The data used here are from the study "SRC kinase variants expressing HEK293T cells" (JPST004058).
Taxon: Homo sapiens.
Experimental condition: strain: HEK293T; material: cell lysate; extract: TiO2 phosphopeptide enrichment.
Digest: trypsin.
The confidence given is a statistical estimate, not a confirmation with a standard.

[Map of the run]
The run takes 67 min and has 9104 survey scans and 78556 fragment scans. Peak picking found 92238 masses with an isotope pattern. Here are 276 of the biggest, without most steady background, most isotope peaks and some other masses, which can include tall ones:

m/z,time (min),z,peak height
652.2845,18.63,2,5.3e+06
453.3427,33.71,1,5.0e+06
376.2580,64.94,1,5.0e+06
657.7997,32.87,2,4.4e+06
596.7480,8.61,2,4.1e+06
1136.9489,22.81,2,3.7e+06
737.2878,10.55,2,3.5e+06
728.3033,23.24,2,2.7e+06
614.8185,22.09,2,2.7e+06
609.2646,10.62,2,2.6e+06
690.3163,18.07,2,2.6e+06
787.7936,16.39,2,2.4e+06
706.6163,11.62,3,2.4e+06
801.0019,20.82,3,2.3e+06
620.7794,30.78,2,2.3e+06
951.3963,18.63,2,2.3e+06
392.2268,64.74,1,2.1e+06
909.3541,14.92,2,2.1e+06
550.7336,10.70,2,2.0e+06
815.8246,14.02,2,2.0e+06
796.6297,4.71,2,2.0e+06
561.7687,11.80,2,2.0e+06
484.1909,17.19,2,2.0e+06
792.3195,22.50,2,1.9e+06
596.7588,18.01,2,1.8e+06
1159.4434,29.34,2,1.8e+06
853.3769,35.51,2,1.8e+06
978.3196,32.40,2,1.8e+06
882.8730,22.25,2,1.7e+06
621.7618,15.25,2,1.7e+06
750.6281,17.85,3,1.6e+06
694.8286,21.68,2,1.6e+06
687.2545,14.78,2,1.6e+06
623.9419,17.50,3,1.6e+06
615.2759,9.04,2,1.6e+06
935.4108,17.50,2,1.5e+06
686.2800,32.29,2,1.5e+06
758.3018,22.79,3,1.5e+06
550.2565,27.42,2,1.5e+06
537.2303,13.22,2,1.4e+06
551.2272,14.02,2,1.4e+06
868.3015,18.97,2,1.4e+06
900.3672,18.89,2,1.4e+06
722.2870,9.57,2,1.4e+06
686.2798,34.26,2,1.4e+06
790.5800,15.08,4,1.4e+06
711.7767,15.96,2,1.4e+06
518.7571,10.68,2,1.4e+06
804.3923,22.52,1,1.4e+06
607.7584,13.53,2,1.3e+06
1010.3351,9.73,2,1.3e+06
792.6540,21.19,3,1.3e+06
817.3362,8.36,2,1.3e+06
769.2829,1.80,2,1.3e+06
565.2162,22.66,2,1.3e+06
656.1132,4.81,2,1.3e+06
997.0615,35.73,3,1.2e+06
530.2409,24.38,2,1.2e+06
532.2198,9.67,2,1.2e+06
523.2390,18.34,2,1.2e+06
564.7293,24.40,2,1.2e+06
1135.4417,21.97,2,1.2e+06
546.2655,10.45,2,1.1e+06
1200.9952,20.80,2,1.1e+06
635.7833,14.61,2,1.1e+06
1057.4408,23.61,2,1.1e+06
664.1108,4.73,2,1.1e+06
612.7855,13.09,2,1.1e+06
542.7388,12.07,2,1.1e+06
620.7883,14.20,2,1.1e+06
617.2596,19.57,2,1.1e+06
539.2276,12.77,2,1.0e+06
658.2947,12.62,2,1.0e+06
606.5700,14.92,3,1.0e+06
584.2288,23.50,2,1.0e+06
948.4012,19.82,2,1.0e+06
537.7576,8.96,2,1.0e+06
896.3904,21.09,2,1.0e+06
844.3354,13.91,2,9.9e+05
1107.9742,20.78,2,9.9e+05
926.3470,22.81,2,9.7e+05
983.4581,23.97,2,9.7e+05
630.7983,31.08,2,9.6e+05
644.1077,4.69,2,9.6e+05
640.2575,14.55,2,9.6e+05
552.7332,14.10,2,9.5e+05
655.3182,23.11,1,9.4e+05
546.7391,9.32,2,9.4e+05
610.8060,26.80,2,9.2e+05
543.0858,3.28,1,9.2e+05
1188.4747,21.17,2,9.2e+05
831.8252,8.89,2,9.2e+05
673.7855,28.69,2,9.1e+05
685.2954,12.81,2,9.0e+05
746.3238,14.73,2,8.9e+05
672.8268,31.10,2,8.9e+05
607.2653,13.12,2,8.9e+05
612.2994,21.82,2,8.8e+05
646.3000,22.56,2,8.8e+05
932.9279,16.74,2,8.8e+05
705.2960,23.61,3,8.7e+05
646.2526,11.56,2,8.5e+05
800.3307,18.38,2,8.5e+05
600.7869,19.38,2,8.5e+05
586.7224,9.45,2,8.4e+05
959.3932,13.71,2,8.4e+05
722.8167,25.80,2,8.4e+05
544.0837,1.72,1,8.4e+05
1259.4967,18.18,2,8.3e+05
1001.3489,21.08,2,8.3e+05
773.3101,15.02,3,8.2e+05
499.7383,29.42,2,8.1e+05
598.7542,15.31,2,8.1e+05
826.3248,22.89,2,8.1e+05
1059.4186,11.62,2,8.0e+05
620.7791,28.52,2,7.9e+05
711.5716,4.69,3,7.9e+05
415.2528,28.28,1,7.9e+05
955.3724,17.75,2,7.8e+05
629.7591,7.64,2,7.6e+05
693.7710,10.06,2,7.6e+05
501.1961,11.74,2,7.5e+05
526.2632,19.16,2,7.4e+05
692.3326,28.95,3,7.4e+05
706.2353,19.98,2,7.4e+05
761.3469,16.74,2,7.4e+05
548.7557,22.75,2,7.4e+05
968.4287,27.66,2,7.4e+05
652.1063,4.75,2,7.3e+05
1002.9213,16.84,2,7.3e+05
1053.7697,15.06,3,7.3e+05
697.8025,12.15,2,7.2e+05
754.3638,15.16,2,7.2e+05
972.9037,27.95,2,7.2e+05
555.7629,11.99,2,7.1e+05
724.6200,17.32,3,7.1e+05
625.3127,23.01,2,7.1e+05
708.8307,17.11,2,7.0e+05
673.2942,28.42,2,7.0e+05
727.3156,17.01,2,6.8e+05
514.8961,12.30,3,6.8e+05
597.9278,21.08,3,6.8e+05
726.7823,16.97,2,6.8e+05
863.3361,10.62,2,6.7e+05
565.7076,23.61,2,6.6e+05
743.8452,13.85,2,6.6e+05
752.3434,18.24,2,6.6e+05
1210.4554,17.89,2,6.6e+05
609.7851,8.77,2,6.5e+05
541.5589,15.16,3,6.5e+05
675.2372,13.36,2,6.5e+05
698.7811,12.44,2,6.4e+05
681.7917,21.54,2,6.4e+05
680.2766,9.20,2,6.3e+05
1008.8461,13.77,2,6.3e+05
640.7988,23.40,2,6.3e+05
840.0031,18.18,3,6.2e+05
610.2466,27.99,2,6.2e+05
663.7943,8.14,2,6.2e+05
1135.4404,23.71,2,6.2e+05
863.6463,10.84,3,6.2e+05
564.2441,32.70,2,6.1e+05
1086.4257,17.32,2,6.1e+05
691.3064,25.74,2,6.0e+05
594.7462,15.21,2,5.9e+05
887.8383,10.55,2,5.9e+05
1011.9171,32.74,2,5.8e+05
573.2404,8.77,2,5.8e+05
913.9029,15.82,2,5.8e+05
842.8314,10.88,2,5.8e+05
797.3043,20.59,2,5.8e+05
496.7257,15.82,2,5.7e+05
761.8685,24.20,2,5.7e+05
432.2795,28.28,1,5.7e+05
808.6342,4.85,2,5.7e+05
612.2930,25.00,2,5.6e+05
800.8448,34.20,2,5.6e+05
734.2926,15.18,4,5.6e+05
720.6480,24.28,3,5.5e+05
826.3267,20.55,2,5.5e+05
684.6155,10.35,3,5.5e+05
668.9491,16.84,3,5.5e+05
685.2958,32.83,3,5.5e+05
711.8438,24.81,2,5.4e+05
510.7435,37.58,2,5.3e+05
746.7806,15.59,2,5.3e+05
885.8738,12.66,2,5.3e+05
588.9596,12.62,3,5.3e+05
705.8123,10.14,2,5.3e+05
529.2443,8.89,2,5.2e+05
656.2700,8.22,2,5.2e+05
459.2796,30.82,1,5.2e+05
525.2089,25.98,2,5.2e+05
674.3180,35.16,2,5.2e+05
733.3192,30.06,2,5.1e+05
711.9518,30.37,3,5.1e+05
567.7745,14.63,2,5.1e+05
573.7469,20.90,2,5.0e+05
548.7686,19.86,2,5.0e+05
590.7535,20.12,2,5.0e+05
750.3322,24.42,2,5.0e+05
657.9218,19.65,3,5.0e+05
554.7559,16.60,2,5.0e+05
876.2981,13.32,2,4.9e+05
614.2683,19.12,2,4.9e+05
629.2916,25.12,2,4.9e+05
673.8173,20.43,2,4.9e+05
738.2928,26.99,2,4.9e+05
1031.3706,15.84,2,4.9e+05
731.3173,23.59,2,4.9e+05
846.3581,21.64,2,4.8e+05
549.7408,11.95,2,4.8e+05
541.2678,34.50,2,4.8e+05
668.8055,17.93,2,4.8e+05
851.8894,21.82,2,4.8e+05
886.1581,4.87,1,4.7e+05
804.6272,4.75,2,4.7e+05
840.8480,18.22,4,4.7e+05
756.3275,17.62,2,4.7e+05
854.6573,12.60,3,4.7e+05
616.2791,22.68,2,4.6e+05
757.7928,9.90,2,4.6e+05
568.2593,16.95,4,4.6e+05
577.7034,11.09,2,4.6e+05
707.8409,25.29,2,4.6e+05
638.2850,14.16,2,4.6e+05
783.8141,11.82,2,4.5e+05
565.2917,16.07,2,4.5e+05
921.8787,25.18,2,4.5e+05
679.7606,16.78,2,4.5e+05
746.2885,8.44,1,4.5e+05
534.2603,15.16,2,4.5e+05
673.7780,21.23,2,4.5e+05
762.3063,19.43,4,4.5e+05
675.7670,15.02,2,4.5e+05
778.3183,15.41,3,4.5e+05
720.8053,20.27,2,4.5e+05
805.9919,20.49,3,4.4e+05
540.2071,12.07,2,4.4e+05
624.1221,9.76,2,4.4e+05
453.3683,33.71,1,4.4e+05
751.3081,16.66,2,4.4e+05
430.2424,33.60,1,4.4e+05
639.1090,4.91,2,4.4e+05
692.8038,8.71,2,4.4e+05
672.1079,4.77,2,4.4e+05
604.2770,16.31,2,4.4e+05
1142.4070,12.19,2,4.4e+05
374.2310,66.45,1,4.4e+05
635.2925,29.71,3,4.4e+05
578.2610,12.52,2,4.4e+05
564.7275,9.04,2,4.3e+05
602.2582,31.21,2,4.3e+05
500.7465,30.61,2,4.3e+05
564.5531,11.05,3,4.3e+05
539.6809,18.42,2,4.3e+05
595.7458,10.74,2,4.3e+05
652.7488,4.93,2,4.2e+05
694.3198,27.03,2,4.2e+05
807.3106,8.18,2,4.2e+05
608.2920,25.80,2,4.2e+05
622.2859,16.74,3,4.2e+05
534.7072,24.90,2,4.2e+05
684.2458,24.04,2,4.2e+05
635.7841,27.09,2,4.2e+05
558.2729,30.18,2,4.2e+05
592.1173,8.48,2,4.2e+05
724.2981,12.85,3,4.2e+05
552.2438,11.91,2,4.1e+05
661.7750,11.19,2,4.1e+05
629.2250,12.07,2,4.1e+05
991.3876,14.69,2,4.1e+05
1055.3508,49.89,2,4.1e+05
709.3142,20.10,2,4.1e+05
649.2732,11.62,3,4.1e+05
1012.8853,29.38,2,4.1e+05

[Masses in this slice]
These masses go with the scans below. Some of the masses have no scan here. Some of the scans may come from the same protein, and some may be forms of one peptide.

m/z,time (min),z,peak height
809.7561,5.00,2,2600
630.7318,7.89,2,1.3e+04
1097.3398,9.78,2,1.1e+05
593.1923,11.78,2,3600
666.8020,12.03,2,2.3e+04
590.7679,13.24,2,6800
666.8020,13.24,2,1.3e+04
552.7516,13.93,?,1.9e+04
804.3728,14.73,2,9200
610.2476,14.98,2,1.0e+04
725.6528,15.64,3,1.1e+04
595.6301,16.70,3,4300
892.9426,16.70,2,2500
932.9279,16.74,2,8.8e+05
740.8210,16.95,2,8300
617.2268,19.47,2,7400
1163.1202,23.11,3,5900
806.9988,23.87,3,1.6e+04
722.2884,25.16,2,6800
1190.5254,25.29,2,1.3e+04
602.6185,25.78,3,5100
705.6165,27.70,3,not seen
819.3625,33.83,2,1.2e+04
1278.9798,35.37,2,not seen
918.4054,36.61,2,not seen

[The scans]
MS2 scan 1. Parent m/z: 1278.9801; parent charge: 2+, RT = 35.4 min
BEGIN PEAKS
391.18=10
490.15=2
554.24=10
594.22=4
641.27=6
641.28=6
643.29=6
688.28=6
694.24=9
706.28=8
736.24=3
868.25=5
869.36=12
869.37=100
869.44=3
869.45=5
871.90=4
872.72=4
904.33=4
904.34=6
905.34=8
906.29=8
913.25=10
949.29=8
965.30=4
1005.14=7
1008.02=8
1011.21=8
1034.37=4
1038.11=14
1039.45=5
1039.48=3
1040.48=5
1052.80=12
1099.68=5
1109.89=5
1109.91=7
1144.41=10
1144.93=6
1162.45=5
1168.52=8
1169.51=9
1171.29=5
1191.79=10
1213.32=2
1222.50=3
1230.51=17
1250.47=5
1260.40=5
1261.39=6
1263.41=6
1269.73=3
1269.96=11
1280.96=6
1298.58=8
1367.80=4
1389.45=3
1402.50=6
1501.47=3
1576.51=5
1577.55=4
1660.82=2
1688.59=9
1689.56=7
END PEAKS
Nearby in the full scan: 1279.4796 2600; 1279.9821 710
Marked peaks:
- y3, 391.18
- y4, 554.24
- y5, 641.28
- y7, 869.37
- y9, 1039.48
- y10, 1168.52
- y19^2, 1144.41
- b7, 706.28
- b11, 1260.40
- b12, 1389.45
- b15, 1688.59
- b9-H3PO4, 904.33
- b13-NH3, 1501.47
- precursor-H2O^2, 1269.96
- PMSYD internal, 594.22
- y10+i, 1169.51
Top hit: (pyro)-QASASYDS(ph)EEEEEGLPMSYDEK
Probability correct: 0.40
Other possibilities: (pyro)-QASASY(ph)DSEEEEEGLPMSYDEK (prob. 0.40)
The peaks do not settle the modification site.
Source protein: Bromodomain-containing protein 3 (BRD3, Q15059)

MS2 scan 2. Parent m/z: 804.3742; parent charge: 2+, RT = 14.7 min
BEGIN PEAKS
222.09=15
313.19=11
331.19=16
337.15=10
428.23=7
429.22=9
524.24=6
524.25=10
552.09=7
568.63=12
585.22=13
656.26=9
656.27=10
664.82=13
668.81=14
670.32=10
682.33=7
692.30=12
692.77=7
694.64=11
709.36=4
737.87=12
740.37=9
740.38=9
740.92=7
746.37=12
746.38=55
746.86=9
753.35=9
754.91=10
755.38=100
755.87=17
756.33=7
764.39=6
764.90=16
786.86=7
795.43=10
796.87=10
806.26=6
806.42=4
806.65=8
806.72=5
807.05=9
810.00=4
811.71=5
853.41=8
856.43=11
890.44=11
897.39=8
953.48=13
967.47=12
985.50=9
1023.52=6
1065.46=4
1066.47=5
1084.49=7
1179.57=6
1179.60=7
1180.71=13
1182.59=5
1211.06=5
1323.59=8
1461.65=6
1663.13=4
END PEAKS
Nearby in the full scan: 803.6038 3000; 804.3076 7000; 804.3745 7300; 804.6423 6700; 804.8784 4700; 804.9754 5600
Marked peaks:
- y3, 331.19
- y5, 585.22
- y6, 656.26
- y9, 897.39
- y13^2, 668.81
- b4, 428.23
- b9, 853.41
- b11, 1023.52
- b15, 1461.65
- y3-H2O, 313.19
- y11-H3PO4, 985.50
- y11-H2O, 1065.46
- b13-H3PO4, 1179.57
- b15-H3PO4^2, 682.33
- precursor-H3PO4^2, 755.38
- y11-H2O+i, 1066.47
Top hit: AAERPGEAAVASS(ph)PSK
Probability correct: 0.90
Other possibilities: AAERPGEAAVAS(ph)SPSK (prob. 0.10)
The peaks do not settle the modification site.
Source protein: Myristoylated alanine-rich C-kinase substrate (MARCKS, P29966)

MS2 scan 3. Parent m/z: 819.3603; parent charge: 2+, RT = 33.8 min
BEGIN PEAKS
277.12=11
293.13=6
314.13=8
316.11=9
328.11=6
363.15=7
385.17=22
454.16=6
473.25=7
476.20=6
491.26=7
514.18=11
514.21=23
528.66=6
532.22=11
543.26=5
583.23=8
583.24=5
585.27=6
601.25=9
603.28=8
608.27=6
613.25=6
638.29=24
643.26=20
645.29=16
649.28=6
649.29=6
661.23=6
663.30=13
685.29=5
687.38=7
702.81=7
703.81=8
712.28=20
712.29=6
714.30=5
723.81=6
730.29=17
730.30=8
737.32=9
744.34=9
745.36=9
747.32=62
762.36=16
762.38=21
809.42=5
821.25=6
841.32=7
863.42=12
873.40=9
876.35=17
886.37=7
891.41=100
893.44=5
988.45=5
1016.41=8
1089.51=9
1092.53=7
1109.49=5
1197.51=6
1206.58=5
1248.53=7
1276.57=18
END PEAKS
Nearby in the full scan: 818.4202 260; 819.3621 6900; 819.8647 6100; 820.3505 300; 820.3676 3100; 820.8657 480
Marked peaks:
- y5, 685.29
- y8, 886.37
- b7, 663.30
- b11^2, 476.20
- y12-NH3^2, 601.25
- b3-NH3, 314.13
- b7-H2O, 645.29
- b14-H3PO4, 1276.57
Top hit: KSDSGSTSGGSKS(ph)QSR with an M+2 precursor
Probability correct: 0.10
Other possibilities: KSDSGSTSGGSKSQS(ph)R with an M+2 precursor (prob. 0.05); KSDSGSTSGGS(ph)KSQSR with an M+2 precursor (prob. 0.05); KS(ph)DSGSTSGGSKSQSR with an M+2 precursor (prob. 0.05)
The peaks do not settle the modification site.
Source protein: Cyclin-L2 (CCNL2, Q96S94), if the peptide is right

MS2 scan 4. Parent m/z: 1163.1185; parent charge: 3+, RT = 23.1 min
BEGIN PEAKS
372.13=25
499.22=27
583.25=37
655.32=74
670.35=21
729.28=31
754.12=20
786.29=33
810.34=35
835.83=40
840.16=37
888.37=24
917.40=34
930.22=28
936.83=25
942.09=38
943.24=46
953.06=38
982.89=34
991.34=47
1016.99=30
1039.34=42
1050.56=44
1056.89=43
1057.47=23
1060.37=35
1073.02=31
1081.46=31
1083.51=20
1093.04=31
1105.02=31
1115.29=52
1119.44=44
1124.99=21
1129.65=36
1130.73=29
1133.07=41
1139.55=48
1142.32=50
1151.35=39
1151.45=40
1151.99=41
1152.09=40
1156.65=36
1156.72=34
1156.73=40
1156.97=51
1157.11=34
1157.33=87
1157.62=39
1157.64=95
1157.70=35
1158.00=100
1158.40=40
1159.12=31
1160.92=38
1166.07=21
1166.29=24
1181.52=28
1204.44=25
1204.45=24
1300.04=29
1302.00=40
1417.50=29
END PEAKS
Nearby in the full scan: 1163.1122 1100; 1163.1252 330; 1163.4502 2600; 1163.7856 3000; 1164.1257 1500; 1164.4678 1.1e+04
Marked peaks:
- y9, 1081.46
- b24^2, 1302.00
- precursor-H2O^3, 1157.11
Top hit: KSSSGNENDEQDSDNANMSTQS(ph)PVSSEEYDR
Probability correct: 0.20
Other possibilities: KS(ph)SSGNENDEQDSDNANMSTQSPVSSEEYDR (prob. 0.10); KSSS(ph)GNENDEQDSDNANMSTQSPVSSEEYDR (prob. 0.05); KSS(ph)SGNENDEQDSDNANMSTQSPVSSEEYDR (prob. 0.05)
The peaks do not settle the modification site.
Source protein: Leucine-rich repeat and calponin homology domain-containing protein 2 (LRCH2, Q5VUJ6), if the peptide is right

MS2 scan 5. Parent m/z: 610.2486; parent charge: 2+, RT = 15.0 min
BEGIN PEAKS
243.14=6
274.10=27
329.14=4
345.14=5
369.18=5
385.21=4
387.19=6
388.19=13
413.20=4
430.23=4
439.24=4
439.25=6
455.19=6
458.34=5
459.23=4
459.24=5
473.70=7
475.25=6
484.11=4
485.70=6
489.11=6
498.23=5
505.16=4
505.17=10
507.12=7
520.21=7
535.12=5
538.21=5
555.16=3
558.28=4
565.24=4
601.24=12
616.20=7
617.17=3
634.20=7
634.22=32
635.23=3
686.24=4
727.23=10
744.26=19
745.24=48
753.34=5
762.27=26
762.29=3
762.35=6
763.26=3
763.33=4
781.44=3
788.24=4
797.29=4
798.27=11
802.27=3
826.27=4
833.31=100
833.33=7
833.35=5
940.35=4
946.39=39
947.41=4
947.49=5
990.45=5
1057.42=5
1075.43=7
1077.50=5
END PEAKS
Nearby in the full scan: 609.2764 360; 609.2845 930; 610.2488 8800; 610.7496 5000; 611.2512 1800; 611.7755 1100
Marked peaks:
- y3, 505.17
- y4, 634.22
- y5, 762.27
- y6, 833.31
- y7, 946.39
- y7^2, 473.70
- y8, 1075.43
- y8^2, 538.21
- b3, 274.10
- b4, 387.19
- y4-H2O, 616.20
- y5-H2O, 744.26
- y5-NH3, 745.24
- y8-H2O, 1057.42
- b4-H2O, 369.18
- b8-H2O, 940.35
- precursor-H2O^2, 601.24
- EL internal, 243.14
Top hit: SGELAQEY(ph)DK
Probability correct: 0.99
Other possibilities: none in contention
Source protein: Structural maintenance of chromosomes protein 1A (SMC1A, Q14683)

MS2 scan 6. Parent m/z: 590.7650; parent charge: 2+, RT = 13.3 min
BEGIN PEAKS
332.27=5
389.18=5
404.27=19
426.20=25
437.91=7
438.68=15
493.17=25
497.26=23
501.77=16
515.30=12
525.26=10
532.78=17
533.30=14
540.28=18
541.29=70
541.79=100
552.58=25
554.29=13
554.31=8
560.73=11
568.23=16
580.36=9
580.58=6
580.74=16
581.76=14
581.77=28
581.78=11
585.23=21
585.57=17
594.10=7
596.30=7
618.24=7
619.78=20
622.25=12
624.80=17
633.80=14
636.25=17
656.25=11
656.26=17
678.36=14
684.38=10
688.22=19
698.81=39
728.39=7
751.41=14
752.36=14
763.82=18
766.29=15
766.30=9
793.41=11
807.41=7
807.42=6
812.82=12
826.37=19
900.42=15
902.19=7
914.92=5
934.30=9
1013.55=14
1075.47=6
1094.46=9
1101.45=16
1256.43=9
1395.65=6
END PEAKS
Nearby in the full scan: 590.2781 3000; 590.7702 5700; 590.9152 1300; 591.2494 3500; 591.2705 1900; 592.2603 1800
Marked peaks:
- y5, 585.23
- y6, 656.26
- y8, 826.37
- b5, 426.20
- b6, 525.26
- b7, 596.30
- y8-H3PO4, 728.39
- b9-H3PO4, 752.36
- precursor-H2O^2, 581.76
Top hit: PGEAAVASS(ph)PSK
Probability correct: 0.40
Other possibilities: PGEAAVASSPS(ph)K (prob. 0.30); PGEAAVAS(ph)SPSK (prob. 0.10)
The peaks do not settle the modification site.
Source protein: Myristoylated alanine-rich C-kinase substrate (MARCKS, P29966), if the peptide is right

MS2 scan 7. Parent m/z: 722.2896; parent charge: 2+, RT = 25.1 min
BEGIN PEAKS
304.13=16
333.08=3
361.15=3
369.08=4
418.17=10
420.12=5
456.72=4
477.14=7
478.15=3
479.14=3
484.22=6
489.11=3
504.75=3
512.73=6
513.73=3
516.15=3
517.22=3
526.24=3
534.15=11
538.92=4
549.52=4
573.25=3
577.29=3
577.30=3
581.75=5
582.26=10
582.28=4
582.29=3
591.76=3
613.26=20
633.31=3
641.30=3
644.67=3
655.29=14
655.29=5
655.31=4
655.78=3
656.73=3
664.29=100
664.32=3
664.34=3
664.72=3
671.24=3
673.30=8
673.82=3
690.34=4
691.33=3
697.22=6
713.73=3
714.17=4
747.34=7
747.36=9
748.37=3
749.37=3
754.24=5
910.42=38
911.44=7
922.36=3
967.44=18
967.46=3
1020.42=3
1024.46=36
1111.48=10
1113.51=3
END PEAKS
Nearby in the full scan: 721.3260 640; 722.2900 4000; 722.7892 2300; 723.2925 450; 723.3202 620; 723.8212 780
Marked peaks: none
Top hit: none found

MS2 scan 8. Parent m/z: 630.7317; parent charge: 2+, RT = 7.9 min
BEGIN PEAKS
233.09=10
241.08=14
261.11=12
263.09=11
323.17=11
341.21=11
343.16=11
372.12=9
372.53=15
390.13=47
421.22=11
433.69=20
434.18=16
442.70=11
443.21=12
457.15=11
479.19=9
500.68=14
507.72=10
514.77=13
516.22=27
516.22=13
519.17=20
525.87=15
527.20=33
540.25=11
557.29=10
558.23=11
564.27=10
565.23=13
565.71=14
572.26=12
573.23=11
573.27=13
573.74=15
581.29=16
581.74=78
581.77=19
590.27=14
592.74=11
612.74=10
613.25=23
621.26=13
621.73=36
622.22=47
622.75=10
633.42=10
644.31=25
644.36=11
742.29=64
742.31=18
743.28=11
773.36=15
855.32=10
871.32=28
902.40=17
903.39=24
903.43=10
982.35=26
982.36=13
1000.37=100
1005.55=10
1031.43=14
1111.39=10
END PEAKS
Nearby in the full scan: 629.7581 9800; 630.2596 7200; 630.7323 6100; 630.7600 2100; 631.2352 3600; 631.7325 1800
Marked peaks:
- y4, 527.20
- y6, 742.29
- y7, 871.32
- y8, 1000.37
- y8^2, 500.68
- b3, 390.13
- b4, 519.17
- y3-NH3, 343.16
- y5-H3PO4, 557.29
- y6-H3PO4, 644.31
- y7-H3PO4, 773.36
- y8-H3PO4, 902.40
- y8-H2O, 982.36
- y9-H3PO4, 1031.43
- y9-H2O, 1111.39
- y9-H3PO4^2, 516.22
- b3-H2O, 372.12
- a2, 233.09
- precursor-H3PO4^2, 581.74
- precursor-H2O^2, 621.73
- precursor-NH3^2, 622.22
Top hit: MEEESQS(ph)QGR
Probability correct: 0.98
Other possibilities: none in contention
Source protein: Structural maintenance of chromosomes protein 1A (SMC1A, Q14683)

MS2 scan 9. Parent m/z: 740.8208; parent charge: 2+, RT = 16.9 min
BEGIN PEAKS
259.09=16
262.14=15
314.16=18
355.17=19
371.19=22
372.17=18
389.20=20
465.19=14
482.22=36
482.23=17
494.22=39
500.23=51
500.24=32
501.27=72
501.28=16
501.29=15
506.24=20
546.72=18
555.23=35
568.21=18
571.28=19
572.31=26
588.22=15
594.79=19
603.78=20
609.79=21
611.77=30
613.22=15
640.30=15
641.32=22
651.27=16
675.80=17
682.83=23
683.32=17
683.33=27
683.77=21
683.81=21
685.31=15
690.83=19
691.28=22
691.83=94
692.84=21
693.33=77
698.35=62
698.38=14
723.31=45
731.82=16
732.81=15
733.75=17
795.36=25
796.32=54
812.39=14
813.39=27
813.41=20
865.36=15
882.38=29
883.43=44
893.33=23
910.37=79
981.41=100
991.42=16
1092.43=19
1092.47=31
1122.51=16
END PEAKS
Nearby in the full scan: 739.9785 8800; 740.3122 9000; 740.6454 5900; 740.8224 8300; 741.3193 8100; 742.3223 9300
Marked peaks:
- y2, 262.14
- y5, 501.27
- y6, 572.31
- y8, 796.32
- y9, 910.37
- y10, 981.41
- y11^2, 555.23
- y12^2, 611.77
- b2, 259.09
- b3, 372.17
- b4, 500.23
- b5, 571.28
- b6, 685.31
- y7-H3PO4, 641.32
- y8-H3PO4, 698.35
- y9-H3PO4, 812.39
- y9-NH3, 893.33
- y10-H3PO4, 883.43
- y11-NH3, 1092.43
- y11-H3PO4^2, 506.24
- y11-NH3^2, 546.72
- b4-H2O, 482.22
- b9-H3PO4, 882.38
- precursor-H3PO4^2, 691.83
- precursor-H2O^2, 731.82
- ELQ internal, 371.19
Top hit: EELQANGS(ph)APAADK
Probability correct: 0.99
Other possibilities: none in contention
Source protein: Myristoylated alanine-rich C-kinase substrate (MARCKS, P29966)

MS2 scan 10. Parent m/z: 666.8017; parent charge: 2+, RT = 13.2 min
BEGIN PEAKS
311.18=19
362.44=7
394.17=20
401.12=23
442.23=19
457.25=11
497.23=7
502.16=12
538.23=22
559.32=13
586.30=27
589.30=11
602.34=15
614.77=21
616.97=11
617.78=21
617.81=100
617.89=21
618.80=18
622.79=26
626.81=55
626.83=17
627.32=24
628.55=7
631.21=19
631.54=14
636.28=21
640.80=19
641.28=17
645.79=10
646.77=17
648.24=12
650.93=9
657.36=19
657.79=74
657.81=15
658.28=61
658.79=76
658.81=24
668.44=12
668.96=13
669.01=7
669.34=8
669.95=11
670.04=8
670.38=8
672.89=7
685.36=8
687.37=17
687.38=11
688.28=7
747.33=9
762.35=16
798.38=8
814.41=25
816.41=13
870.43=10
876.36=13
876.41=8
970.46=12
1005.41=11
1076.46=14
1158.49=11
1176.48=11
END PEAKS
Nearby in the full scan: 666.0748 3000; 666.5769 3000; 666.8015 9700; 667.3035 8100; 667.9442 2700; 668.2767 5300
Marked peaks:
- y4, 648.24
- y6, 876.36
- y8^2, 538.23
- y9, 1176.48
- b4, 457.25
- b5, 586.30
- b6, 685.36
- b7, 814.41
- b9, 1158.49
- y2-NH3, 401.12
- y3-NH3, 502.16
- y4-NH3, 631.21
- b3-H2O, 311.18
- precursor-H3PO4^2, 617.81
- precursor-H2O^2, 657.79
- precursor-NH3^2, 658.28
- precursor-NH3^2+i, 658.79
Top hit: RTAQEVETY(ph)R
Probability correct: 0.99
Other possibilities: none in contention
Source protein: Probable ATP-dependent RNA helicase DDX5 (DDX5, P17844)

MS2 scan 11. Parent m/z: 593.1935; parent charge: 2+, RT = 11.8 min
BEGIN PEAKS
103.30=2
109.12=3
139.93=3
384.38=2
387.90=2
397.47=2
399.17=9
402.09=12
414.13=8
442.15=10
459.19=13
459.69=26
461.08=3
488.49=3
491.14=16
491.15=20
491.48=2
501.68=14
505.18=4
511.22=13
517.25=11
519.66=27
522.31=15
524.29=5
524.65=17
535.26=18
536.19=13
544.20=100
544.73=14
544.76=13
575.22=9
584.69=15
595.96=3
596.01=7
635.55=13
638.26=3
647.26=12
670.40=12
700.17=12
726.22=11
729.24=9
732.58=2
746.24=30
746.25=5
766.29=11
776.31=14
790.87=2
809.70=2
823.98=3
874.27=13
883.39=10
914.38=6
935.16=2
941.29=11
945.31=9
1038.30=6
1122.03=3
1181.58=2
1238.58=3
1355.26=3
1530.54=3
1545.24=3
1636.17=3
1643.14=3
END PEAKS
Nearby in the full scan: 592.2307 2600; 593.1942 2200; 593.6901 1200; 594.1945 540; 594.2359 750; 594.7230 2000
Marked peaks:
- y3, 505.18
- y7^2, 491.14
- y8, 1038.30
- y8^2, 519.66
- b4, 399.17
- y6-H3PO4, 746.25
- precursor-H3PO4^2, 544.20
- precursor-NH3^2, 584.69
Top hit: FGHGS(ph)DY(ph)SR
Probability correct: 0.90
Other possibilities: none in contention
Source protein: SAFB-like transcription modulator (SLTM, Q9NWH9)

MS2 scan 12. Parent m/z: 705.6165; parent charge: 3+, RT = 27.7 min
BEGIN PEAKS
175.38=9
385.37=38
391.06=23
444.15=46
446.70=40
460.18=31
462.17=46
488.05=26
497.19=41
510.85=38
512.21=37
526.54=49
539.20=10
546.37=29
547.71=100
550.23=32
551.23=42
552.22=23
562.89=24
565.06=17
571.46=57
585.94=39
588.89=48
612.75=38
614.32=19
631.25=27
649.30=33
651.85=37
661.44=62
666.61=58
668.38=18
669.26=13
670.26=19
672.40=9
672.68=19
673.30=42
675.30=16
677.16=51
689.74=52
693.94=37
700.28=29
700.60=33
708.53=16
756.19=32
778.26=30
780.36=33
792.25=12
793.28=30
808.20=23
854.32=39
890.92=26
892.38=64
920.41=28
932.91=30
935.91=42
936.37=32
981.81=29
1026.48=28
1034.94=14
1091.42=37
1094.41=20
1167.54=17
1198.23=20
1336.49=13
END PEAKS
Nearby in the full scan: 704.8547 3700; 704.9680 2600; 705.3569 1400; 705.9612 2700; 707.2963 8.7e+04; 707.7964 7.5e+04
Marked peaks:
- y4, 550.23
- y5, 649.30
- y7, 892.38
- y7^2, 446.70
- b7, 780.36
- b8^2, 512.21
- b9, 1094.41
- b9^2, 547.71
- b11^2, 669.26
- b9-NH3^2, 539.20
Top hit: DPARDPQY(ph)AENEVDEMR
Probability correct: 0.90
Other possibilities: none in contention
Source protein: Cytoplasmic dynein 2 light intermediate chain 1 (DYNC2LI1, Q8TCX1)

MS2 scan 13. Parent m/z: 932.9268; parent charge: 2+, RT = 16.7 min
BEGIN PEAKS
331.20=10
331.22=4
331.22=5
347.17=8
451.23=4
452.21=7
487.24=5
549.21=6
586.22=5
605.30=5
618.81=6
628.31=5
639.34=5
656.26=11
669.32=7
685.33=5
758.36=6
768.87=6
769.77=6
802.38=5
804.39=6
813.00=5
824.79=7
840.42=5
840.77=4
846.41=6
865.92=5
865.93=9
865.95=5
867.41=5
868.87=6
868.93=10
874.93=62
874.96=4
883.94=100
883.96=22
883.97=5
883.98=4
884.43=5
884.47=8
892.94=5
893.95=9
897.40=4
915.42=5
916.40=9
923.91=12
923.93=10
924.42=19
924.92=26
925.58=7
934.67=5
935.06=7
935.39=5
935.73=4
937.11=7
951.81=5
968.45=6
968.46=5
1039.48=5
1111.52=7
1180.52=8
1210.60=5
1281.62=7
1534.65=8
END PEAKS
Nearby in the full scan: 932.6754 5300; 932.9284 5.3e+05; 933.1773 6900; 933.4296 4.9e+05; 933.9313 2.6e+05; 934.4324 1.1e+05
Against scan 2, the neutral mass is about 257.11 Da heavier. The peaks in common include that scan's y3, y6 and y9. Moved by the same mass: that scan's b4 to 685.33 (b7 here).
Marked peaks:
- y3, 331.20
- y6, 656.26
- y9, 897.40
- y12, 1180.52
- b7, 685.33
- b10, 968.45
- b11, 1039.48
- b13^2, 605.30
- b16, 1534.65
- y5-H3PO4, 487.24
- precursor-H3PO4^2, 883.94
- precursor-H2O^2, 923.91
- precursor-NH3^2, 924.42
- precursor-NH3^2+i, 924.92
Top hit: GEAAAERPGEAAVASS(ph)PSK
Probability correct: 0.70
Other possibilities: GEAAAERPGEAAVAS(ph)SPSK (prob. 0.20)
The peaks do not settle the modification site.
Source protein: Myristoylated alanine-rich C-kinase substrate (MARCKS, P29966)

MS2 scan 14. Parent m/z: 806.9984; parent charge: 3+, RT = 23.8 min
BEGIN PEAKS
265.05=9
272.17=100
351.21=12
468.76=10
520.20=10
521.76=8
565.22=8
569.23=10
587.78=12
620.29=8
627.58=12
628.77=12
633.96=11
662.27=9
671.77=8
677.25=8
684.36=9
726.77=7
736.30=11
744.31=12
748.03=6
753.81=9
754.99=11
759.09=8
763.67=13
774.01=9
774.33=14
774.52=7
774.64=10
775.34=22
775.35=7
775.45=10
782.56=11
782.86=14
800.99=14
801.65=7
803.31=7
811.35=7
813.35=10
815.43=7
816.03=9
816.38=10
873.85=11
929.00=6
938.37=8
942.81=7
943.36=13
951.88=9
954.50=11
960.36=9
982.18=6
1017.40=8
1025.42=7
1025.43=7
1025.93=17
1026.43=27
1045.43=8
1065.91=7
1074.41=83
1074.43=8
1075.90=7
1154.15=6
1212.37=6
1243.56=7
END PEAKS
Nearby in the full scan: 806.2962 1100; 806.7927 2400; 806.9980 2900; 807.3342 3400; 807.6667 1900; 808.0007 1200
Marked peaks:
- y2, 272.17
- y12^2, 744.31
- y17^2, 1045.43
- b7, 803.31
- b18^2, 1074.41
- b11-NH3^2, 662.27
- b13-H3PO4^2, 753.81
- b16-H2O^2, 943.36
- b18-H3PO4^2, 1025.42
- b18-NH3^2, 1065.91
- precursor-H3PO4^3, 774.33
- precursor-H2O^3, 800.99
- b18-H3PO4^2+i, 1025.93
- b18-H3PO4^2+2i, 1026.43
Top hit: MPTQSEEEKLS(ph)PS(ph)PTTEDPR
Probability correct: 0.65
Other possibilities: MPTQSEEEKLS(ph)PSPT(ph)TEDPR (prob. 0.05); MPTQSEEEKLSPS(ph)PT(ph)TEDPR (prob. 0.05); MPTQSEEEKLS(ph)PSPTT(ph)EDPR (prob. 0.05)
The peaks do not settle the modification site.
Source protein: Metastasis-associated protein MTA3 (MTA3, Q9BTC8)

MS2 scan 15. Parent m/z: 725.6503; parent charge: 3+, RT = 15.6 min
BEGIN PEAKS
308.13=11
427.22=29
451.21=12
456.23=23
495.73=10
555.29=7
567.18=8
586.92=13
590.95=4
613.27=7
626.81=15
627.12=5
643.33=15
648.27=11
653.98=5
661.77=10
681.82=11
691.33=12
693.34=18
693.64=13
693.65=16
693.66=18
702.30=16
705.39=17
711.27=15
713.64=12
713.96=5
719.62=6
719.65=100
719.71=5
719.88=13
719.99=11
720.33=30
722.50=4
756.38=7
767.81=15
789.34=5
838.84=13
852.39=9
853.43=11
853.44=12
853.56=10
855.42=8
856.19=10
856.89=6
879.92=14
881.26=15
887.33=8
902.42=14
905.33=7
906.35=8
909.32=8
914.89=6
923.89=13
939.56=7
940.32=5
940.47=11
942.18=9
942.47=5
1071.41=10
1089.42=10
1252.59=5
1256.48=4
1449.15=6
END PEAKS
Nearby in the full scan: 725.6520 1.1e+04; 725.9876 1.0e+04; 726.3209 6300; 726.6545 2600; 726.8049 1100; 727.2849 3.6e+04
Marked peaks:
- y4, 456.23
- y5, 555.29
- y7, 756.38
- y8, 853.43
- y8^2, 427.22
- y9, 940.47
- y12, 1252.59
- y12^2, 626.81
- b12^2, 661.77
- y17-NH3^2, 914.89
- b8-H2O, 905.33
- b10-H2O, 1089.42
- b17-H3PO4^2, 879.92
- precursor-H2O^3, 719.65
Top hit: ESLS(ph)THTSPSQSPNSVHGSR
Probability correct: 0.35
Other possibilities: ES(ph)LSTHTSPSQSPNSVHGSR (prob. 0.20); ESLSTHTS(ph)PSQSPNSVHGSR (prob. 0.20); ESLST(ph)HTSPSQSPNSVHGSR (prob. 0.10)
The peaks do not settle the modification site.
Source protein: Rabenosyn-5 (RBSN, Q9H1K0)

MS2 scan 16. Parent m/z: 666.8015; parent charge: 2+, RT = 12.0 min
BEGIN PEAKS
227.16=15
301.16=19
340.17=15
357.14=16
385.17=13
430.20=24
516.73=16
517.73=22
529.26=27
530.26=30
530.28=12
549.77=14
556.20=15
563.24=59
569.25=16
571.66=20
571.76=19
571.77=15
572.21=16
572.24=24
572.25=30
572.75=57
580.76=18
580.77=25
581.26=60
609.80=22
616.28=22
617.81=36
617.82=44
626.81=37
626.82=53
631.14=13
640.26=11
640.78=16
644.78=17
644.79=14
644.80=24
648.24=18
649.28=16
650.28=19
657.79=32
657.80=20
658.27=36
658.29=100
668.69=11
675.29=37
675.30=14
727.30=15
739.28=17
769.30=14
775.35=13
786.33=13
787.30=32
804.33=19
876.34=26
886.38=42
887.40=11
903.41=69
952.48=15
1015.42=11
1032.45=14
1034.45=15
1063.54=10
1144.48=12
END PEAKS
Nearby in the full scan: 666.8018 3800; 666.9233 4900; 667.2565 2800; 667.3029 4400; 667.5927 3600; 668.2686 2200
Marked peaks:
- y4, 675.30
- y5, 804.33
- y6, 903.41
- y7, 1032.45
- y7^2, 516.73
- y8^2, 580.76
- y9^2, 616.28
- b3, 301.16
- b4, 430.20
- b5, 529.26
- b6, 658.29
- y4-NH3, 658.27
- y5-H2O, 786.33
- y5-NH3, 787.30
- y6-NH3, 886.38
- y7-NH3, 1015.42
- y8-H2O^2, 571.76
- y8-NH3^2, 572.25
- precursor-H3PO4^2, 617.82
- precursor-H2O^2, 657.80
Top hit: TAQEVETY(ph)RR
Probability correct: 0.99
Other possibilities: none in contention
Source protein: Probable ATP-dependent RNA helicase DDX5 (DDX5, P17844)

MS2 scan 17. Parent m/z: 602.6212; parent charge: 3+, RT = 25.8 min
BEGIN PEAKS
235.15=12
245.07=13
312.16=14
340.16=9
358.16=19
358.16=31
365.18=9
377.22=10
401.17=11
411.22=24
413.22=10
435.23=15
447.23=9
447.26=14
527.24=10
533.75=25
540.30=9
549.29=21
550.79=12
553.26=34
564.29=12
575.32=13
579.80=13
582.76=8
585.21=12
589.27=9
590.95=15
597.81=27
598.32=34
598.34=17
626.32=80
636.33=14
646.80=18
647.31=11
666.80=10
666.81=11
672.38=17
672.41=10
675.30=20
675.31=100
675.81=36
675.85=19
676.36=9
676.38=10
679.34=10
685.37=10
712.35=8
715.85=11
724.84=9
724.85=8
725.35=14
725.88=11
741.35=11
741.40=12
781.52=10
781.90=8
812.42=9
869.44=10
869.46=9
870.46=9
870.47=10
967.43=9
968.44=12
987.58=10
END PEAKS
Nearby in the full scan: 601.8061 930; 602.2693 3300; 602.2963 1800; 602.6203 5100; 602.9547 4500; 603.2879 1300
Marked peaks:
- y4, 447.26
- y5, 575.32
- y6, 672.38
- y9, 967.43
- y10^2, 533.75
- y12^2, 646.80
- y13^2, 675.31
- y14^2, 724.85
- b3, 358.16
- y7-H3PO4, 741.40
- y9-H3PO4, 869.46
- y9-H3PO4^2, 435.23
- y11-H3PO4^2, 549.29
- y11-H2O^2, 589.27
- y12-H3PO4^2, 597.81
- y13-H3PO4^2, 626.32
- y13-NH3^2, 666.80
- y14-H3PO4^2, 675.85
- y14-H2O^2, 715.85
- b3-H2O, 340.16
- y14^2+i, 725.35
- y9-H3PO4+i, 870.46
Top hit: EDLVGPEVGAS(ph)PQSGRK
Probability correct: 0.99
Other possibilities: none in contention
Source protein: Ras-specific guanine nucleotide-releasing factor RalGPS2 (RALGPS2, Q86X27)

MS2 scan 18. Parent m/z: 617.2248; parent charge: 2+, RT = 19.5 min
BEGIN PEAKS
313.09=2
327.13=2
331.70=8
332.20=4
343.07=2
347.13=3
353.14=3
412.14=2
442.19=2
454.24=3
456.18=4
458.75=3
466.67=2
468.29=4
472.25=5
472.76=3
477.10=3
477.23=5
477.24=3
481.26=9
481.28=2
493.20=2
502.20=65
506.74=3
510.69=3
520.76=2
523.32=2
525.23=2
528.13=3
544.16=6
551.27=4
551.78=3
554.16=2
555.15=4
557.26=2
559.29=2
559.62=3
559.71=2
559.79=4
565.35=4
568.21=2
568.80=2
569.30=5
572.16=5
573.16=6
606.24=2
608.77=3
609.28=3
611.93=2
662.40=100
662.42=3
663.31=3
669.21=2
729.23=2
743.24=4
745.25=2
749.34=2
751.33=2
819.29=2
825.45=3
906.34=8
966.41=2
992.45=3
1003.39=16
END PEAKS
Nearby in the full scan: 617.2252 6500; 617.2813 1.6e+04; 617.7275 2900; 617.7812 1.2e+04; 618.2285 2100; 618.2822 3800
Marked peaks:
- y4, 477.23
- y5, 663.31
- y6, 906.34
- y7, 1003.39
- y7^2, 502.20
- y8^2, 559.71
- y7-H2O^2, 493.20
- PY(ph)WSE internal, 743.24
Top hit: DDPY(ph)WSENK
Probability correct: 0.99
Other possibilities: none in contention
Source protein: SAFB-like transcription modulator (SLTM, Q9NWH9)

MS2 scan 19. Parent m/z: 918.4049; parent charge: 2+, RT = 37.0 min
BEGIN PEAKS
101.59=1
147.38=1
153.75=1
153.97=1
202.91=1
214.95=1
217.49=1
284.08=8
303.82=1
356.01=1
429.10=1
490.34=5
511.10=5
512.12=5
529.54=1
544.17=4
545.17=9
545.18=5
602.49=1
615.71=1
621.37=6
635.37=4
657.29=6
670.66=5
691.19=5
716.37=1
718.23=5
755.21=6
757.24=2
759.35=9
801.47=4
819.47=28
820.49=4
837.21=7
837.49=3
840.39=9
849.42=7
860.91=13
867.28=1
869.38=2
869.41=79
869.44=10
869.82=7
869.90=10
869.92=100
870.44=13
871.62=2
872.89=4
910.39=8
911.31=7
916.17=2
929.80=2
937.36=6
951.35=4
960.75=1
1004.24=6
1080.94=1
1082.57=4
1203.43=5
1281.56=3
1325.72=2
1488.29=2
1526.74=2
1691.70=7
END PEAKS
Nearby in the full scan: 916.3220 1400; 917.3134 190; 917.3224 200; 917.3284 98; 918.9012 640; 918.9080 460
Marked peaks:
- y4, 490.34
- y5, 621.37
- y7, 819.47
- y11, 1325.72
- b4, 511.10
- y7-H2O, 801.47
- b3-H3PO4, 284.08
- b5-H3PO4, 544.17
- precursor-H3PO4^2, 869.41
Top hit: (ac)-S(ph)GDEMIFDPTMSKKK
Probability correct: 0.90
Other possibilities: none in contention
Source protein: Eukaryotic translation initiation factor 2 subunit 2 (EIF2S2, P20042)

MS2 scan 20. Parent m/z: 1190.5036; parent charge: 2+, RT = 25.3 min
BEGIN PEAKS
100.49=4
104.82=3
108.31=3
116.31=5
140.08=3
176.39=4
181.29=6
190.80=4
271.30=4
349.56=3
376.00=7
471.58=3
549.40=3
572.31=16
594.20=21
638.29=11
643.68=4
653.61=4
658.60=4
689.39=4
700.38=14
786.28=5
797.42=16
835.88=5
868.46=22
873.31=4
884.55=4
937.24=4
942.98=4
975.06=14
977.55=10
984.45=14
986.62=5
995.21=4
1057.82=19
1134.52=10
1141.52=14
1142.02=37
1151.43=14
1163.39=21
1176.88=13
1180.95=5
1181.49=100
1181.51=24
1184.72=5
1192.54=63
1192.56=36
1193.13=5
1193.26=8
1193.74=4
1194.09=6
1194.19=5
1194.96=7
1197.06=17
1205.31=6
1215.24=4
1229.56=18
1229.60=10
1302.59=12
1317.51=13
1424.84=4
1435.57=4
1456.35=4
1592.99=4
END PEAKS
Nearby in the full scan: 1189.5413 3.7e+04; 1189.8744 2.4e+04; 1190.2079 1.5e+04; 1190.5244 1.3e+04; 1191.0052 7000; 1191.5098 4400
Marked peaks:
- y6, 572.31
- y7, 700.38
- y9, 868.46
- y12, 1229.56
- b10, 1151.43
- b12-H3PO4, 1317.51
- precursor-H3PO4^2, 1141.52
- precursor-H2O^2, 1181.49
- precursor-H3PO4^2+i, 1142.02
Top hit: EHY(ph)PVSSPSSPS(ph)PPAQPGGVSR
Probability correct: 0.45
Other possibilities: EHYPVSSPSS(ph)PS(ph)PPAQPGGVSR (prob. 0.05)
The peaks do not settle the modification site.
Source protein: Ankyrin repeat domain-containing protein 17 (ANKRD17, O75179), if the peptide is right

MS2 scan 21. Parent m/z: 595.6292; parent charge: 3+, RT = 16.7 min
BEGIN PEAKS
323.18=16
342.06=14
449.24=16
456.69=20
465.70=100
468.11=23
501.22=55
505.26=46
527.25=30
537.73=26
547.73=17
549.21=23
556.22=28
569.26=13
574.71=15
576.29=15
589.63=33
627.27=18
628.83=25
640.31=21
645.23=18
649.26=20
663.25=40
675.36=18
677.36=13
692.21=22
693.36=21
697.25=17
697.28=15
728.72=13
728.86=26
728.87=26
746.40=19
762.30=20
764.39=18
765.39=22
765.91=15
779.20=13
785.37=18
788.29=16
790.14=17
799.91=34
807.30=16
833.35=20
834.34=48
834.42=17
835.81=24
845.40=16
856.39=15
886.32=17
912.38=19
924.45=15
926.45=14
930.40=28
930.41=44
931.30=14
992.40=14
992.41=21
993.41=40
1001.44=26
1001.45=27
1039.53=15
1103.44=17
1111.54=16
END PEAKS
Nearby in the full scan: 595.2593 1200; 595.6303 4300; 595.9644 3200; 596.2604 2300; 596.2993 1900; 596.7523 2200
Marked peaks:
- y5, 505.26
- y6, 576.29
- y7, 675.36
- y8, 746.40
- y13^2, 628.83
- y14^2, 693.36
- y15^2, 728.87
- y16^2, 764.39
- y17^2, 799.91
- precursor-H2O^3, 589.63
Top hit: GEAAAERPGEAAVASSPSK
Probability correct: 0.99
Other possibilities: none in contention
Source protein: Myristoylated alanine-rich C-kinase substrate (MARCKS, P29966)

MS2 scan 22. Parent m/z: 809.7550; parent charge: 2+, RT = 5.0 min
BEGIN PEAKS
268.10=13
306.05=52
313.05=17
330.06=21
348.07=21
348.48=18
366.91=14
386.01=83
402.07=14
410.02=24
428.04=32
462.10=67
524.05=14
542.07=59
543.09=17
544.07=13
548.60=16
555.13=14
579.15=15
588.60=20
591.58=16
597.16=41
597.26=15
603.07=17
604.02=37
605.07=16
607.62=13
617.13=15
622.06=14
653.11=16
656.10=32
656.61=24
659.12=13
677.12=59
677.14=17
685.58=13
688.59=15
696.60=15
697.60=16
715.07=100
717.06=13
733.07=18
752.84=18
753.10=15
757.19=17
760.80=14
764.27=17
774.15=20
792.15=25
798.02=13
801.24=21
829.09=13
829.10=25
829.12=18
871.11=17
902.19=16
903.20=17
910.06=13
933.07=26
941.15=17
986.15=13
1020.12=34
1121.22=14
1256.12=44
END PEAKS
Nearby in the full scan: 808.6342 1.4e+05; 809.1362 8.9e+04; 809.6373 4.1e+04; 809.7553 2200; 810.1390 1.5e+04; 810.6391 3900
Marked peaks: none
Top hit: no reliable match

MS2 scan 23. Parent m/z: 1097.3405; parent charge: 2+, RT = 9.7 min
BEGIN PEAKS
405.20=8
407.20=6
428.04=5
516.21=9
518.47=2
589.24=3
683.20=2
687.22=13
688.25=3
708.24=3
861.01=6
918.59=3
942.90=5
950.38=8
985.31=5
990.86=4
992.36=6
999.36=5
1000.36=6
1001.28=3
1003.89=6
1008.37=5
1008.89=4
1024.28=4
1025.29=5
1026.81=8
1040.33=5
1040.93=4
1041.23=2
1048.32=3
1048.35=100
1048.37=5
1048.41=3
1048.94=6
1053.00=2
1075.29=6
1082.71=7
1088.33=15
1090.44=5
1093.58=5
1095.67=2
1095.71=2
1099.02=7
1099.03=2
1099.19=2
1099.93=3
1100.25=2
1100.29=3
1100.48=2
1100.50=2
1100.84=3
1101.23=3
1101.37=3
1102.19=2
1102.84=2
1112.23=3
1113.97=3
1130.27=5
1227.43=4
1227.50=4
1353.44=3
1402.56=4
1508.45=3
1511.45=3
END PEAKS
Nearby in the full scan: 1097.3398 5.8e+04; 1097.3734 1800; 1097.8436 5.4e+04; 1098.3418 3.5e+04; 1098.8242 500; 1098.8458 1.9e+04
Marked peaks:
- y3, 405.20
- y5, 687.22
- y11, 1511.45
- b4, 516.21
- b5, 683.20
- b15^2, 1024.28
- y5-H3PO4, 589.24
- b8-NH3, 1048.37
- precursor-H3PO4^2, 1048.35
- precursor-H2O^2, 1088.33
Top hit: DREDS(ph)PERC(cam)S(ph)DS(ph)DEEK
Probability correct: 0.45
Other possibilities: none in contention
Source protein: Clathrin interactor 1 (CLINT1, Q14677), if the peptide is right

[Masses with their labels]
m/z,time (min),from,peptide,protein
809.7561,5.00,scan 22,not assigned,-
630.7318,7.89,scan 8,MEEESQS(ph)QGR,SMC1A
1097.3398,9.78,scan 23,DREDS(ph)PERC(cam)S(ph)DS(ph)DEEK (only a guess),"CLINT1, if the peptide is right"
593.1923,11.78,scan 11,FGHGS(ph)DY(ph)SR,SLTM
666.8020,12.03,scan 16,TAQEVETY(ph)RR,DDX5
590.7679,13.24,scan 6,PGEAAVASS(ph)PSK (only a guess),"MARCKS, if the peptide is right"
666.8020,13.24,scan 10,RTAQEVETY(ph)R,DDX5
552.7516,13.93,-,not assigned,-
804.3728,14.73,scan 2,AAERPGEAAVASS(ph)PSK (site uncertain),MARCKS
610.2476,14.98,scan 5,SGELAQEY(ph)DK,SMC1A
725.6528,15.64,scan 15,ESLS(ph)THTSPSQSPNSVHGSR (site uncertain),RBSN
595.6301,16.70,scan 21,GEAAAERPGEAAVASSPSK,MARCKS
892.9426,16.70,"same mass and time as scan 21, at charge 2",GEAAAERPGEAAVASSPSK,MARCKS
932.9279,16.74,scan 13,GEAAAERPGEAAVASS(ph)PSK (site uncertain),MARCKS
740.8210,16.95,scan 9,EELQANGS(ph)APAADK,MARCKS
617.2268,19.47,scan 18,DDPY(ph)WSENK,SLTM
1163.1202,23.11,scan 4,KSSSGNENDEQDSDNANMSTQS(ph)PVSSEEYDR (only a guess),"LRCH2, if the peptide is right"
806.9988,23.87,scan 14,MPTQSEEEKLS(ph)PS(ph)PTTEDPR (site uncertain),MTA3
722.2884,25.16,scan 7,not assigned,-
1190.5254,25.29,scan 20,EHY(ph)PVSSPSSPS(ph)PPAQPGGVSR (only a guess),"ANKRD17, if the peptide is right"
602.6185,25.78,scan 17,EDLVGPEVGAS(ph)PQSGRK,RALGPS2
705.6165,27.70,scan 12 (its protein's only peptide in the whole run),DPARDPQY(ph)AENEVDEMR,DYNC2LI1 (rests on one peptide)
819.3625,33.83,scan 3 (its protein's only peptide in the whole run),KSDSGSTSGGSKS(ph)QSR with an M+2 precursor (only a guess),"CCNL2, if the peptide is right (rests on one peptide)"
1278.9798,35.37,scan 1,(pyro)-QASASYDS(ph)EEEEEGLPMSYDEK (site uncertain),BRD3
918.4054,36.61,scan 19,(ac)-S(ph)GDEMIFDPTMSKKK,EIF2S2

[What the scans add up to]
- Scans 2, 9, 13 and 21: 3 peptides of Myristoylated alanine-rich C-kinase substrate (MARCKS, P29966). These scans cover residues 12-30 and 56-69 of its 332 residues. Scan 6 may belong here too.
- Scans 5 and 8: 2 peptides of Structural maintenance of chromosomes protein 1A (SMC1A, Q14683). These scans cover residues 161-170 and 354-363 of its 1233 residues.
- Scans 10 and 16: 2 peptides of Probable ATP-dependent RNA helicase DDX5 (DDX5, P17844). These scans cover residues 68-78 of its 614 residues.
- Scans 11 and 18: 2 peptides of SAFB-like transcription modulator (SLTM, Q9NWH9). These scans cover residues 737-745 and 755-763 of its 1034 residues.